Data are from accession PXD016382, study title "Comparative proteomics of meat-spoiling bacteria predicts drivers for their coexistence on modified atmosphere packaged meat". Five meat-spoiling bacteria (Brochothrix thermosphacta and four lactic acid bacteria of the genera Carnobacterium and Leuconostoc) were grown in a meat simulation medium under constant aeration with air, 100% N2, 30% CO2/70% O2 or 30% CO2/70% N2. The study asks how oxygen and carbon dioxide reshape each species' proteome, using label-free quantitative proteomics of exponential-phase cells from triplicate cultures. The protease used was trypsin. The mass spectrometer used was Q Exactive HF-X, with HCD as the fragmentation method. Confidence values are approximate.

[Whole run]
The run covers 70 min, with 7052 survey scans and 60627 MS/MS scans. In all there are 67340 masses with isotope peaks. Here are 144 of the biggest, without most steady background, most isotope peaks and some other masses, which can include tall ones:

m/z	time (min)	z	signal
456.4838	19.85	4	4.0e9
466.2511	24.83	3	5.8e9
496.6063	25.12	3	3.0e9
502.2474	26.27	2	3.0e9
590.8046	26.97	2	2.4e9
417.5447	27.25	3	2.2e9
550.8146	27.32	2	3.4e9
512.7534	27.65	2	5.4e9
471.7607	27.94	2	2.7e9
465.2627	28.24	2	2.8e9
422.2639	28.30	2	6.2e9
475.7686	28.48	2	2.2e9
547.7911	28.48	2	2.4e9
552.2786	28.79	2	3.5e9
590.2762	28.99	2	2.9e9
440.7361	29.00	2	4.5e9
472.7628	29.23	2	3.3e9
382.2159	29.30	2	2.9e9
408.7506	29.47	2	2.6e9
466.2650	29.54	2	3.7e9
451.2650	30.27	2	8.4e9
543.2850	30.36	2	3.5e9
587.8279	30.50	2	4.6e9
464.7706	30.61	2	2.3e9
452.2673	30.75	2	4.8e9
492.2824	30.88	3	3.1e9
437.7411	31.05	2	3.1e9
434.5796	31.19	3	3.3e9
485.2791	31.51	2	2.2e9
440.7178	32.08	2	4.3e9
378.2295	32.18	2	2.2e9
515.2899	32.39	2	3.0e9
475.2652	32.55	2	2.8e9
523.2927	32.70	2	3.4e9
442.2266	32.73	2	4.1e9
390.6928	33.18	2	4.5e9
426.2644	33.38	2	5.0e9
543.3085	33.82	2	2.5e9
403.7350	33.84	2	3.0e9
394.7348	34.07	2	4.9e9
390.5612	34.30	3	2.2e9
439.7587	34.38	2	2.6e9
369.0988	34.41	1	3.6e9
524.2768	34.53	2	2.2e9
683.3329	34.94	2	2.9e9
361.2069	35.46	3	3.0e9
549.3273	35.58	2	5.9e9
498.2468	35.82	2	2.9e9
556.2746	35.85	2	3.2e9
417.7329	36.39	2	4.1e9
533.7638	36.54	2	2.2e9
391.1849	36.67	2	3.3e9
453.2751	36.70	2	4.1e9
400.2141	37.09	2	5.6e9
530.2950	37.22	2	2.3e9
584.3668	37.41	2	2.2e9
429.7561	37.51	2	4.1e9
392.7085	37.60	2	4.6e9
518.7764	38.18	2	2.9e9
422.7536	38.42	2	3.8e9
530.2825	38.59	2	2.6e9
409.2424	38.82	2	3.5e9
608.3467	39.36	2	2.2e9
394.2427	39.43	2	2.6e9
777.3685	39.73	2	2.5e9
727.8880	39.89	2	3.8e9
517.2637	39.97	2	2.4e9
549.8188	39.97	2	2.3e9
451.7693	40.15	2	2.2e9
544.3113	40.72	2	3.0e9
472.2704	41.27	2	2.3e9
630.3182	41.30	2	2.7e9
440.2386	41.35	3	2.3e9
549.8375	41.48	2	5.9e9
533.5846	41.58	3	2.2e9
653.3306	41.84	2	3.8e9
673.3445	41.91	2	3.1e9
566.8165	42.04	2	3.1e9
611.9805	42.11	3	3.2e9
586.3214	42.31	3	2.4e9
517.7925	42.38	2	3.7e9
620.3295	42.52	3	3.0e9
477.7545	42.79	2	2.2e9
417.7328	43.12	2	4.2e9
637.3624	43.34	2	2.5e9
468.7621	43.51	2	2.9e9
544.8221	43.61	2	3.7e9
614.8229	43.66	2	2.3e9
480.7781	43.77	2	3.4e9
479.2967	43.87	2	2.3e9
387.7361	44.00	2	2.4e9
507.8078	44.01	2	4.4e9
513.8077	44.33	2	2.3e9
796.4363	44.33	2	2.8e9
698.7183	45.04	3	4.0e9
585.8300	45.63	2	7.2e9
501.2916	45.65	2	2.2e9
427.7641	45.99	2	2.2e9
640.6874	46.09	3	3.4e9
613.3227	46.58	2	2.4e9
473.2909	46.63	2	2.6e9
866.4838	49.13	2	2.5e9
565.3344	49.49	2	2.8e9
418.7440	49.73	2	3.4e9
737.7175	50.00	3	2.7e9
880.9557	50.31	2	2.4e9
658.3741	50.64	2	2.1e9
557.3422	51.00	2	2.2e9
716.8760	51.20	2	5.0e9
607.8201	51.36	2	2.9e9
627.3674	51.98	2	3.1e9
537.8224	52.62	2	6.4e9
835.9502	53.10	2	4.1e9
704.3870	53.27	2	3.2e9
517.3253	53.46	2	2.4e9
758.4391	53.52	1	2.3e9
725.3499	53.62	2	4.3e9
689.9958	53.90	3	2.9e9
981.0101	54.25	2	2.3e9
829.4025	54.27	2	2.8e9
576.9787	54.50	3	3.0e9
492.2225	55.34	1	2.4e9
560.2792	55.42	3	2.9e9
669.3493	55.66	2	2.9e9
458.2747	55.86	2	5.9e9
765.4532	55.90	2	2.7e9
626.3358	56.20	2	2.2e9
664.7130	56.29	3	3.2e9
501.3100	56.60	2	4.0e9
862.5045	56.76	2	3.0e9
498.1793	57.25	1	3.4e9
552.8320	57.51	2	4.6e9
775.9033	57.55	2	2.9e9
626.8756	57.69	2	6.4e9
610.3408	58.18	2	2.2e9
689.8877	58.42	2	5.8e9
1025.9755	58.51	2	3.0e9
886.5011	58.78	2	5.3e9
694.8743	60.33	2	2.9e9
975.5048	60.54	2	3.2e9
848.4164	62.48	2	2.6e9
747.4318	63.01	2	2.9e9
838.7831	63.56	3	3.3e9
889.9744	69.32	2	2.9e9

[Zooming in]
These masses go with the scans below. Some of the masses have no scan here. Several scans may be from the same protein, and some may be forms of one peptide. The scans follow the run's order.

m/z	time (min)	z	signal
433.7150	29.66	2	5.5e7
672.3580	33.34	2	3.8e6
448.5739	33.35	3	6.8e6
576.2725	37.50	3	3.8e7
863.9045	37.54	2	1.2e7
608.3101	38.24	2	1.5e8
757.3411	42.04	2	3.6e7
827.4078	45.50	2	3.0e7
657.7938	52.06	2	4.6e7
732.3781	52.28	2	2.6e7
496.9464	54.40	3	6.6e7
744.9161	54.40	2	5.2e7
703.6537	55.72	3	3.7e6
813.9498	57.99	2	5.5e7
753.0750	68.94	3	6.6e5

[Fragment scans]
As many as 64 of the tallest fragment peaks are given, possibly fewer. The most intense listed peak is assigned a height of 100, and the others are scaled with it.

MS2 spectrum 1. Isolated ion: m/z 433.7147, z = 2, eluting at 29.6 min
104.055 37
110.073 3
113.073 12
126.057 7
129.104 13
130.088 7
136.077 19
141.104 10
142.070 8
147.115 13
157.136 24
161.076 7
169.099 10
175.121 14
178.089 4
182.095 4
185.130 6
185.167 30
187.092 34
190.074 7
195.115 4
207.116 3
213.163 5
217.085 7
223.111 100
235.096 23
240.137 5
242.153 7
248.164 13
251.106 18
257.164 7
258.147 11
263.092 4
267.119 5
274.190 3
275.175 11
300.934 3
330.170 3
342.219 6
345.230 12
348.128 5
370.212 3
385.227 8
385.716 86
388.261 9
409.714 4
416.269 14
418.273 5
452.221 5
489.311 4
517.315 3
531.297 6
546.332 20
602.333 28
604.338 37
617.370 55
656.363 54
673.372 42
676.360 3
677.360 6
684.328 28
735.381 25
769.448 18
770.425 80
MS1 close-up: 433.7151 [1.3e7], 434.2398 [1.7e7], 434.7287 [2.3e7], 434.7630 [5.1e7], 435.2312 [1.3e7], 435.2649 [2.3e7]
Ions assigned: [(104.055, "imm(M)"), (129.104, "y1-H2O"), (130.088, "y1-NH3"), (147.115, "y1"), (235.096, "a2"), (257.164, "y2-H2O"), (258.147, "y2-NH3"), (263.092, "b2"), (275.175, "y2"), (388.261, "y3"), (604.338, "y5"), (735.381, "y6")]
Sequence: MMSELQK
Probability: 0.80
Alternatives: something unlisted [0.20]
Protein: a variant or close relative of Deoxyadenosine kinase / Deoxyguanosine kinase (C122C_0436, A0A9Q3T044), if the peptide is right

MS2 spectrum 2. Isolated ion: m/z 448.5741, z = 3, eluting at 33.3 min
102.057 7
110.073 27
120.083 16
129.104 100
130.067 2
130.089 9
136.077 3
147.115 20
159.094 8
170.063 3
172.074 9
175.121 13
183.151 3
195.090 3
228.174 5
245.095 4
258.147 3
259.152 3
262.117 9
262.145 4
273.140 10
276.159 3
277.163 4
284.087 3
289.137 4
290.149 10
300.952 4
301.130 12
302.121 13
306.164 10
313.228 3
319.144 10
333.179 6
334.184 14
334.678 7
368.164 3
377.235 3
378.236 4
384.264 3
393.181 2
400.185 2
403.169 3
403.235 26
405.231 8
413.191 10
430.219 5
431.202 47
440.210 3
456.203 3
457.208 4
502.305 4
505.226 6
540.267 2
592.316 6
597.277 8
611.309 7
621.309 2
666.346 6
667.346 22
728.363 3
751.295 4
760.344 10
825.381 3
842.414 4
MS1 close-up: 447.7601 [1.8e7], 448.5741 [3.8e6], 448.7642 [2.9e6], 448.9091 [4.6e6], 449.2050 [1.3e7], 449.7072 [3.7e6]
Ions assigned: [(175.121, "y1"), (290.149, "y2"), (313.228, "b3"), (384.264, "b4"), (403.235, "y3"), (413.191, "b8-NH3^2"), (502.305, "y4"), (728.363, "b7"), (825.381, "b8-NH3"), (842.414, "b8")]
Sequence: KALADDNNVLDR
Probability: 0.90
Protein: Deoxyadenosine kinase / Deoxyguanosine kinase (C122C_0436, A0A9Q3T044)

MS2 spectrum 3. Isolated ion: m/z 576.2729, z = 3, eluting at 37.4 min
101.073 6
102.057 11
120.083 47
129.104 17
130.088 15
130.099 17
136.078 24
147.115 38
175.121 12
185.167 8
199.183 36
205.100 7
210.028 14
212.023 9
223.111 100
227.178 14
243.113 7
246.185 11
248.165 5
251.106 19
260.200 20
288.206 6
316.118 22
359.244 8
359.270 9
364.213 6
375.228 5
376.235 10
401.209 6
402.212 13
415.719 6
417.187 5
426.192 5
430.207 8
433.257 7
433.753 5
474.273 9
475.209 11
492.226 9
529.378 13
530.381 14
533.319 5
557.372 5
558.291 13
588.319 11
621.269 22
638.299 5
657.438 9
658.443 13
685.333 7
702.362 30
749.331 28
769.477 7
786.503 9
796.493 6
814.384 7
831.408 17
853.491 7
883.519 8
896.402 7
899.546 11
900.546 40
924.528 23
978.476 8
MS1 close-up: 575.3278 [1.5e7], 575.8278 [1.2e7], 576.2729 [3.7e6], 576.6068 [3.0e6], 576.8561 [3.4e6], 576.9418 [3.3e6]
Ions assigned: [(101.073, "imm(Q)"), (102.057, "imm(E)"), (120.083, "imm(F)"), (136.078, "imm(Y)"), (175.121, "y1"), (288.206, "y2"), (359.244, "y3"), (474.273, "y4"), (492.226, "b4"), (588.319, "y5"), (621.269, "b5"), (685.333, "y6-NH3"), (702.362, "y6"), (749.331, "b6"), (814.384, "y7-NH3"), (831.408, "y7"), (896.402, "b7"), (978.476, "y8")]
Sequence: GRDYEQFENNDALR
Probability: 0.99
Protein: Deoxyadenosine kinase / Deoxyguanosine kinase (C122C_0436, A0A9Q3T044)
Likely co-fragmented peptide: SYNQQGILVK [z=2] - y1 147.115, y2 246.185, b2 251.106, y3 359.270, y5 529.378, y6 657.438, y8 899.546

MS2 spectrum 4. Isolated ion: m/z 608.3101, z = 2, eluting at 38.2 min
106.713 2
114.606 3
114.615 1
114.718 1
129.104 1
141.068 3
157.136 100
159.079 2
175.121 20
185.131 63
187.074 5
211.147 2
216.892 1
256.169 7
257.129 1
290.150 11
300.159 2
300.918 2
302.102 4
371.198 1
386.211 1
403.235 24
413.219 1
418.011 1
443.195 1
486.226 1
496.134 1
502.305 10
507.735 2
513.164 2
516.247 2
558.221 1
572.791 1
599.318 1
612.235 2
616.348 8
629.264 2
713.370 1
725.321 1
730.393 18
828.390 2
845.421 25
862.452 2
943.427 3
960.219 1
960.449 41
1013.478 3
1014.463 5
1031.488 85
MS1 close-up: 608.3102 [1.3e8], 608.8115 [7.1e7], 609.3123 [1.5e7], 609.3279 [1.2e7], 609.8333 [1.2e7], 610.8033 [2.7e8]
Relative to scan 2, the neutral mass is about 128.09 Da lighter. The peaks in common include scan 2's y1, y2, y3 and y4. Moved by the same mass: that scan's b3 to 185.131 (b2 here), b4 to 256.169 (b3 here).
Ions assigned: [(157.136, "a2"), (159.079, "internal-AD-CO"), (175.121, "y1"), (185.131, "b2"), (187.074, "internal-AD"), (256.169, "b3"), (290.150, "y2"), (300.159, "internal-LAD"), (302.102, "internal-ADD"), (371.198, "b4"), (386.211, "y3-NH3"), (403.235, "y3"), (443.195, "internal-DNNV"), (486.226, "b5"), (502.305, "y4"), (507.735, "y9-NH3^2"), (516.247, "y9^2"), (572.791, "y10^2"), (599.318, "y5-NH3"), (616.348, "y5"), (713.370, "y6-NH3"), (730.393, "y6"), (828.390, "y7-NH3"), (845.421, "y7"), (943.427, "y8-NH3"), (960.449, "y8"), (1013.478, "y9-H2O"), (1014.463, "y9-NH3"), (1031.488, "y9")]
Sequence: ALADDNNVLDR
Probability: 0.99
Protein: Deoxyadenosine kinase / Deoxyguanosine kinase (C122C_0436, A0A9Q3T044)

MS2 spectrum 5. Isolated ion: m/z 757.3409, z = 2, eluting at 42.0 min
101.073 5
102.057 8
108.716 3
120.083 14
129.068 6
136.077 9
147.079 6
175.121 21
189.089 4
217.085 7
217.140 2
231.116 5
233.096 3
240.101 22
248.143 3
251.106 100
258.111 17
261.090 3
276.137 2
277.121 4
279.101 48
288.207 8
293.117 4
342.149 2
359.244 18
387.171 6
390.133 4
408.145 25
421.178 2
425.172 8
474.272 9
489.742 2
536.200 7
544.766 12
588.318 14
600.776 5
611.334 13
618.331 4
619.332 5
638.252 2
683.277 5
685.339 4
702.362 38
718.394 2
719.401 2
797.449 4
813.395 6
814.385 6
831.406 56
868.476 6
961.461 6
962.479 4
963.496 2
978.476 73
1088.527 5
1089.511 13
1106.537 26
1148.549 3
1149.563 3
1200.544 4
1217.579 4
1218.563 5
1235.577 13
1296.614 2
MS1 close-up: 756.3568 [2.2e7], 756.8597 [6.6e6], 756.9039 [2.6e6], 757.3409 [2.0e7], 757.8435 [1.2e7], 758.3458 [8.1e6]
Relative to scan 3, this peptide measures about 213.13 Da lighter. Shared peaks include that scan's y1, y2, y3, y4, y5, y6, y7 and y8. Moved by the same mass: that scan's b4 to 279.101 (b2 here), b5 to 408.145 (b3 here), b7 to 683.277 (b5 here).
Ions assigned: [(101.073, "imm(Q)"), (102.057, "imm(E)"), (120.083, "imm(F)"), (136.077, "imm(Y)"), (175.121, "y1"), (240.101, "internal-EQ-H2O"), (248.143, "internal-QF-CO"), (251.106, "a2"), (258.111, "internal-EQ"), (261.090, "b2-H2O"), (276.137, "internal-QF"), (277.121, "internal-FE"), (279.101, "b2"), (288.207, "y2"), (293.117, "internal-YE"), (359.244, "y3"), (390.133, "b3-H2O"), (408.145, "b3"), (421.178, "internal-YEQ"), (474.272, "y4"), (489.742, "y8^2"), (544.766, "y9-H2O^2"), (588.318, "y5"), (683.277, "b5"), (685.339, "y6-NH3"), (702.362, "y6"), (813.395, "y7-H2O"), (814.385, "y7-NH3"), (831.406, "y7"), (978.476, "y8"), (1088.527, "y9-H2O"), (1089.511, "y9-NH3"), (1106.537, "y9"), (1217.579, "y10-H2O"), (1218.563, "y10-NH3"), (1235.577, "y10")]
Sequence: DYEQFENNDALR
Probability: 0.99
Protein: Deoxyadenosine kinase / Deoxyguanosine kinase (C122C_0436, A0A9Q3T044)

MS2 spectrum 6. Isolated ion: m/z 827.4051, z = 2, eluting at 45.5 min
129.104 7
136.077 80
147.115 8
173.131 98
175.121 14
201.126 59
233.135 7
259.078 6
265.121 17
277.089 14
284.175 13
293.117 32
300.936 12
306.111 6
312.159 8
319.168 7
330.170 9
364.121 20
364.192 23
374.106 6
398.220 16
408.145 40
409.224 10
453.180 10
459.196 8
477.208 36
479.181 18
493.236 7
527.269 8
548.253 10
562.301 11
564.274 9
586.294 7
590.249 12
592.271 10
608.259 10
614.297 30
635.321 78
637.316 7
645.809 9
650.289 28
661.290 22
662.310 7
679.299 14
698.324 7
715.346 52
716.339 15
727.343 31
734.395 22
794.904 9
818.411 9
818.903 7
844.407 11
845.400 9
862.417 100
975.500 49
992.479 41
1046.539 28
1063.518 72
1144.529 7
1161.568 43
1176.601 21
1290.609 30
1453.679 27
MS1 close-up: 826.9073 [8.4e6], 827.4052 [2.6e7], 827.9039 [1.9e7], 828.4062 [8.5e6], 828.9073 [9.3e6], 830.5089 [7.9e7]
Ions assigned: [(129.104, "y1-H2O"), (136.077, "imm(Y)"), (147.115, "y1"), (173.131, "a2"), (201.126, "b2"), (265.121, "internal-YE-CO"), (284.175, "y2"), (293.117, "internal-YE"), (364.192, "b3"), (398.220, "y3"), (408.145, "internal-YED"), (479.181, "internal-YEDA"), (493.236, "b4"), (527.269, "y4"), (590.249, "b5-H2O"), (608.259, "b5"), (614.297, "y5"), (645.809, "y11^2"), (661.290, "b6-H2O"), (679.299, "b6"), (698.324, "y6-NH3"), (715.346, "y6"), (727.343, "y12^2"), (844.407, "y7-H2O"), (862.417, "y7"), (975.500, "y8"), (1046.539, "y9"), (1161.568, "y10"), (1290.609, "y11"), (1453.679, "y12")]
Sequence: SIYEDALFTSENHK
Probability: 0.99
Protein: Deoxyadenosine kinase / Deoxyguanosine kinase (C122C_0436, A0A9Q3T044)

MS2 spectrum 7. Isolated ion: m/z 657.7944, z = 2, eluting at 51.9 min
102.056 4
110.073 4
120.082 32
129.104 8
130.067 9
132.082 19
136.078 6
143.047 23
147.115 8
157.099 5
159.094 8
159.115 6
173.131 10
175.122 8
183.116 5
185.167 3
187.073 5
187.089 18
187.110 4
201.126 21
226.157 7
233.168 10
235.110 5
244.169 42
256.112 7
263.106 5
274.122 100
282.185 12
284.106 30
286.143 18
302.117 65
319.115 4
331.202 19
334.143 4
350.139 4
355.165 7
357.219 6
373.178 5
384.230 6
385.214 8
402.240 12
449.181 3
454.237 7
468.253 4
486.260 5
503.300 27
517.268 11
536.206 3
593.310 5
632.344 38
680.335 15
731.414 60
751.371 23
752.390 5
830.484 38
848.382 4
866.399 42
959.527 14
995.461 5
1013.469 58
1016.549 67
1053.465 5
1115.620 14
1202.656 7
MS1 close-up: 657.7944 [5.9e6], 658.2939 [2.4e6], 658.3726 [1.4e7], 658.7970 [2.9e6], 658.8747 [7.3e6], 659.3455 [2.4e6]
Ions assigned: [(120.082, "imm(F)"), (129.104, "y1-H2O"), (136.078, "imm(Y)"), (147.115, "y1"), (159.094, "imm(W)"), (187.073, "internal-DA"), (226.157, "y2-H2O"), (235.110, "internal-AY"), (244.169, "y2"), (263.106, "internal-FD"), (274.122, "a2"), (284.106, "b2-H2O"), (302.117, "b2"), (331.202, "y3"), (334.143, "internal-FDA"), (350.139, "internal-DAY"), (384.230, "y4-H2O"), (385.214, "y4-NH3"), (402.240, "y4"), (517.268, "y5"), (680.335, "y6"), (751.371, "y7"), (848.382, "y8-H2O"), (866.399, "y8"), (995.461, "y9-H2O"), (1013.469, "y9")]
Sequence: DWFDAYDASPK
Probability: 0.99
Protein: Deoxyadenosine kinase / Deoxyguanosine kinase (C122C_0436, A0A9Q3T044)
Likely co-fragmented peptide: LSVGEVVEGTVAR [z=2] - y1 175.122, b2 201.126, b4 357.219, b5 486.260, y5 503.300, y6 632.344, y7 731.414, y8 830.484, y9 959.527, y10 1016.549, y11 1115.620, y12 1202.656

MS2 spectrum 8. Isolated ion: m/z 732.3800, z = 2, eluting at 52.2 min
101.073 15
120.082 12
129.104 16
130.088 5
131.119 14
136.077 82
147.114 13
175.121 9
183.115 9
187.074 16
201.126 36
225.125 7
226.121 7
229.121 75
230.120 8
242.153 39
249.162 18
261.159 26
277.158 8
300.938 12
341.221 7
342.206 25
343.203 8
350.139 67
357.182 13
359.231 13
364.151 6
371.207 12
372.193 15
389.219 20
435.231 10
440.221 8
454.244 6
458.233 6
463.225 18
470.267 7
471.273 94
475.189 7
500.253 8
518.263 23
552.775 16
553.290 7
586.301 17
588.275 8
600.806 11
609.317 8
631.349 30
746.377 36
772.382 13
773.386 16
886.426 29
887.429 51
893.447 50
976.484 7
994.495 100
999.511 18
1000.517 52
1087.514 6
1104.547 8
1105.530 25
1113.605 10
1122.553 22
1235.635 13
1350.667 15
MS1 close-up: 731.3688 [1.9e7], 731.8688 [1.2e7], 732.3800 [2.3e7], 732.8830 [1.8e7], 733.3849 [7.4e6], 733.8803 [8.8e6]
Ions assigned: [(101.073, "imm(Q)"), (120.082, "imm(F)"), (129.104, "y1-H2O"), (130.088, "y1-NH3"), (147.114, "y1"), (201.126, "a2"), (229.121, "b2"), (242.153, "internal-LQ"), (261.159, "y2"), (342.206, "b3"), (343.203, "internal-LQT"), (357.182, "internal-DLQ"), (371.207, "y3-H2O"), (372.193, "y3-NH3"), (389.219, "y3"), (458.233, "internal-DLQT"), (470.267, "b4"), (500.253, "y4-H2O"), (518.263, "y4"), (552.775, "y9-H2O^2"), (609.317, "y10-H2O^2"), (631.349, "y5"), (746.377, "y6"), (893.447, "y7"), (976.484, "y8-H2O"), (994.495, "y8"), (1104.547, "y9-H2O"), (1105.530, "y9-NH3"), (1122.553, "y9"), (1235.635, "y10"), (1350.667, "y11")]
Sequence: IDLQTFDLEQNK
Probability: 0.99
Protein: Deoxyadenosine kinase / Deoxyguanosine kinase (C122C_0436, A0A9Q3T044)
Likely co-fragmented peptide: GEYIINWDPQAR [z=2] - y1 175.121, b2 187.074, b3 350.139, b4 463.225, y4 471.273, y5 586.301, y6 772.382, y7 886.426, y8 999.511

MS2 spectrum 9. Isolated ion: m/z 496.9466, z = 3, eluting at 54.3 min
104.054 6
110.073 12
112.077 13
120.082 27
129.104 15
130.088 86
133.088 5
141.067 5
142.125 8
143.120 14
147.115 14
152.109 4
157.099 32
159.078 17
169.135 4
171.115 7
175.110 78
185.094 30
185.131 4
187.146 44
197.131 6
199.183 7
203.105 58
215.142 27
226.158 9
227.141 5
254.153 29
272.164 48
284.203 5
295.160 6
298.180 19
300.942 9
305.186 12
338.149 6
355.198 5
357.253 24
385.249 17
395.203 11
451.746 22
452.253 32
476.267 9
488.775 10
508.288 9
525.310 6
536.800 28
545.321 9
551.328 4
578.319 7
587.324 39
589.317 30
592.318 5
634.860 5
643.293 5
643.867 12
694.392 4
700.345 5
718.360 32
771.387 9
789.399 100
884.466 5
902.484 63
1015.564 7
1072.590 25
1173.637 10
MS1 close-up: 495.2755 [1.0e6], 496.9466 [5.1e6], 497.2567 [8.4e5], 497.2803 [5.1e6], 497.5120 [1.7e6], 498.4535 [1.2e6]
Ions assigned: [(110.073, "imm(H)"), (120.082, "imm(F)"), (129.104, "y1-H2O"), (130.088, "y1-NH3"), (141.067, "internal-TG-H2O"), (143.120, "internal-GL-CO"), (147.115, "y1"), (159.078, "internal-TG"), (171.115, "internal-GL"), (175.110, "a2"), (185.094, "b2-H2O"), (185.131, "internal-IA"), (187.146, "internal-TL-CO"), (197.131, "internal-TL-H2O"), (203.105, "b2"), (215.142, "internal-TL"), (254.153, "internal-LTG-H2O"), (272.164, "internal-LTG"), (295.160, "y5^2"), (298.180, "b3-H2O"), (305.186, "y3"), (338.149, "internal-AEH"), (385.249, "internal-LTGL"), (395.203, "y7^2"), (451.746, "y8^2"), (452.253, "y4"), (508.288, "y9^2"), (536.800, "y10^2"), (578.319, "y11-H2O^2"), (587.324, "y11^2"), (589.317, "y5"), (634.860, "y12-H2O^2"), (643.867, "y12^2"), (694.392, "y13^2"), (700.345, "y6-H2O"), (718.360, "y6"), (771.387, "y7-H2O"), (789.399, "y7"), (884.466, "y8-H2O"), (902.484, "y8"), (1015.564, "y9"), (1072.590, "y10"), (1173.637, "y11")]
Sequence: TTLTGLIAEHFGTK
Probability: 0.99
Protein: Deoxyadenosine kinase / Deoxyguanosine kinase (C122C_0436, A0A9Q3T044)

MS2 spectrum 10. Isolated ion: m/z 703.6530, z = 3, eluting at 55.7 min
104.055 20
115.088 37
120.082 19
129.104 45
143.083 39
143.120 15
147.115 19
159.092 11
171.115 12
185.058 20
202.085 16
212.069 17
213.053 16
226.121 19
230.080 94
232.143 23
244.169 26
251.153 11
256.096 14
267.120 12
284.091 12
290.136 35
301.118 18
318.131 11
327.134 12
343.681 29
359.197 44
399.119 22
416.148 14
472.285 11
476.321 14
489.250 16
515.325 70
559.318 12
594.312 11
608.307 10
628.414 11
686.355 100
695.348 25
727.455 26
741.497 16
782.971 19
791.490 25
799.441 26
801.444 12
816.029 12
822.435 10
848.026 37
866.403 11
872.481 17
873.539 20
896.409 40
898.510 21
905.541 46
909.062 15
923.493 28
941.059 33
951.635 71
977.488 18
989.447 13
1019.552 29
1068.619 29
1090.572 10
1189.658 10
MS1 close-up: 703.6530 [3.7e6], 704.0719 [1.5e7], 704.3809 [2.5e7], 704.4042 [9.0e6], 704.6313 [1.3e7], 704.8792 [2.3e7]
Compared with scan 7, this peptide measures about 794.36 Da heavier. Shared peaks include scan 7's y1, y2 and y8.
Ions assigned: [(104.055, "imm(M)"), (120.082, "imm(F)"), (129.104, "y1-H2O"), (147.115, "y1"), (159.092, "imm(W)"), (244.169, "y2"), (290.136, "a2"), (318.131, "b2"), (866.403, "y8"), (896.409, "y15^2"), (989.447, "y16^2")]
Sequence: MWSAYRDWFDAYDASPK
Probability: 0.90
Protein: Deoxyadenosine kinase / Deoxyguanosine kinase (C122C_0436, A0A9Q3T044)
Likely co-fragmented peptide: HIAGTNTPQGIFAEISLPDK [z=3] - b2 251.153, y3 359.197, y4 472.285, y5 559.318, y7 801.444, y8 872.481, b10 977.488, y9 1019.552, b11 1090.572, y11 1189.658

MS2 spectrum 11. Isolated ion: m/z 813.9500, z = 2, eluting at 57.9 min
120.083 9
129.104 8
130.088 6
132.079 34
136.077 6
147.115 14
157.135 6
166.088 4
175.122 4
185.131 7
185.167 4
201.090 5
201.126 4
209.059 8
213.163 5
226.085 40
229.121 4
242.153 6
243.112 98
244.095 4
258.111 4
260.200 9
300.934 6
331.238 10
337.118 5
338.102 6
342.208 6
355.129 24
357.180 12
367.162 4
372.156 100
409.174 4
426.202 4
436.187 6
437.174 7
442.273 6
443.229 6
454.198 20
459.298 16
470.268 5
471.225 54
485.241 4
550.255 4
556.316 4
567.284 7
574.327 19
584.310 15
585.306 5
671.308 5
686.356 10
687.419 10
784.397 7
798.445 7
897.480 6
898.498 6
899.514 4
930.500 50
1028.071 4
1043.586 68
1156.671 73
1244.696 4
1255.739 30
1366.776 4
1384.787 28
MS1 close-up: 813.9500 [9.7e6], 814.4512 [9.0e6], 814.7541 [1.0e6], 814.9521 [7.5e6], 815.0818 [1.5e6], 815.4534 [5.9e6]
Ions assigned: [(129.104, "y1-H2O"), (130.088, "y1-NH3"), (147.115, "y1"), (157.135, "internal-AL-CO"), (185.131, "internal-AL"), (185.167, "internal-VI-CO"), (201.126, "internal-EV-CO"), (213.163, "internal-VI"), (226.085, "b2-NH3"), (229.121, "internal-EV"), (242.153, "internal-QI"), (243.112, "b2"), (244.095, "internal-DQ"), (258.111, "internal-QE"), (260.200, "y2"), (331.238, "y3"), (342.208, "internal-EVI"), (355.129, "b3-NH3"), (357.180, "internal-QEV"), (372.156, "b3"), (442.273, "y4-NH3"), (443.229, "a4"), (454.198, "b4-NH3"), (459.298, "y4"), (470.268, "internal-QEVI"), (471.225, "b4"), (485.241, "internal-QIDQ"), (556.316, "y5-H2O"), (567.284, "b5-NH3"), (574.327, "y5"), (584.310, "b5"), (798.445, "y7-NH3"), (930.500, "y8"), (1043.586, "y9"), (1156.671, "y10"), (1255.739, "y11"), (1366.776, "y12-H2O"), (1384.787, "y12")]
Sequence: NQEVILDQIDQALK
Probability: 0.99
Protein: Deoxyadenosine kinase / Deoxyguanosine kinase (C122C_0436, A0A9Q3T044)

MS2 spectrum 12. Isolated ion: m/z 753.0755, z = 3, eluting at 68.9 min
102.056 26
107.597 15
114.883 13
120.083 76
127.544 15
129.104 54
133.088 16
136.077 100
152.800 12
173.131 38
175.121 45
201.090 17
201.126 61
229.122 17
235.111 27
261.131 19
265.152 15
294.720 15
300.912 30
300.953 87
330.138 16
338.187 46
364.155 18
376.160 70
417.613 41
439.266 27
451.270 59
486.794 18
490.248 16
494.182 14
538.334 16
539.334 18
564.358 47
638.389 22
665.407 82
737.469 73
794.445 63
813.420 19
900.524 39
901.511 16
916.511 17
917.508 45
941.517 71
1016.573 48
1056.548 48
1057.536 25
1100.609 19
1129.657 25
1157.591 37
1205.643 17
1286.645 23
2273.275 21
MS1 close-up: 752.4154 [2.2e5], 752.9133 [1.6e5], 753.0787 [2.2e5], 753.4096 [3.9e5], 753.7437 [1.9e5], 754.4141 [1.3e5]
Ions assigned: [(102.056, "imm(E)"), (120.083, "imm(F)"), (136.077, "imm(Y)"), (175.121, "y1"), (201.090, "internal-AE"), (201.126, "internal-DL-CO"), (229.122, "internal-DL"), (235.111, "internal-YA"), (338.187, "y2"), (364.155, "internal-YAE"), (451.270, "y3"), (564.358, "y4"), (638.389, "b6"), (665.407, "y5"), (737.469, "b7"), (794.445, "y6"), (900.524, "b8"), (941.517, "y7"), (1056.548, "y8"), (1100.609, "b10"), (1157.591, "y9"), (1286.645, "y10")]
Sequence: KAPDLLVYAETDFETILYR
Probability: 0.99
Protein: Deoxyadenosine kinase / Deoxyguanosine kinase (C122C_0436, A0A9Q3T044)

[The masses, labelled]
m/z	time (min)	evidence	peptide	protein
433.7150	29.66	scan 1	MMSELQK (uncertain)	a variant or close relative of Deoxyadenosine kinase / Deoxyguanosine kinase (A0A9Q3T044), if the peptide is right
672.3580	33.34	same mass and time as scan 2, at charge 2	KALADDNNVLDR	Deoxyadenosine kinase / Deoxyguanosine kinase (A0A9Q3T044)
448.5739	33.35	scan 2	KALADDNNVLDR	Deoxyadenosine kinase / Deoxyguanosine kinase (A0A9Q3T044)
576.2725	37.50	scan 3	GRDYEQFENNDALR	Deoxyadenosine kinase / Deoxyguanosine kinase (A0A9Q3T044)
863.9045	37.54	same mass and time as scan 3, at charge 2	GRDYEQFENNDALR	Deoxyadenosine kinase / Deoxyguanosine kinase (A0A9Q3T044)
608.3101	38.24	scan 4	ALADDNNVLDR	Deoxyadenosine kinase / Deoxyguanosine kinase (A0A9Q3T044)
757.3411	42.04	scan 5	DYEQFENNDALR	Deoxyadenosine kinase / Deoxyguanosine kinase (A0A9Q3T044)
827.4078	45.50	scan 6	SIYEDALFTSENHK	Deoxyadenosine kinase / Deoxyguanosine kinase (A0A9Q3T044)
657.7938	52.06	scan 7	DWFDAYDASPK	Deoxyadenosine kinase / Deoxyguanosine kinase (A0A9Q3T044)
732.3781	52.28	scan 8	IDLQTFDLEQNK	Deoxyadenosine kinase / Deoxyguanosine kinase (A0A9Q3T044)
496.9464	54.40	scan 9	TTLTGLIAEHFGTK	Deoxyadenosine kinase / Deoxyguanosine kinase (A0A9Q3T044)
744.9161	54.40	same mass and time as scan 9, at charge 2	TTLTGLIAEHFGTK	Deoxyadenosine kinase / Deoxyguanosine kinase (A0A9Q3T044)
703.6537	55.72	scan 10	MWSAYRDWFDAYDASPK	Deoxyadenosine kinase / Deoxyguanosine kinase (A0A9Q3T044)
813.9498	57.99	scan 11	NQEVILDQIDQALK	Deoxyadenosine kinase / Deoxyguanosine kinase (A0A9Q3T044)
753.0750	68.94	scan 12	KAPDLLVYAETDFETILYR	Deoxyadenosine kinase / Deoxyguanosine kinase (A0A9Q3T044)

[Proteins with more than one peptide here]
- Scans 2, 3, 4, 5, 6, 7, 8, 9, 10, 11 and 12: 11 peptides of Deoxyadenosine kinase / Deoxyguanosine kinase (C122C_0436, A0A9Q3T044). These scans cover residues 14-27, 67-92, 121-139, 144-157, 163-179 and 182-207 of its 210 residues. Scan 1 may belong here too.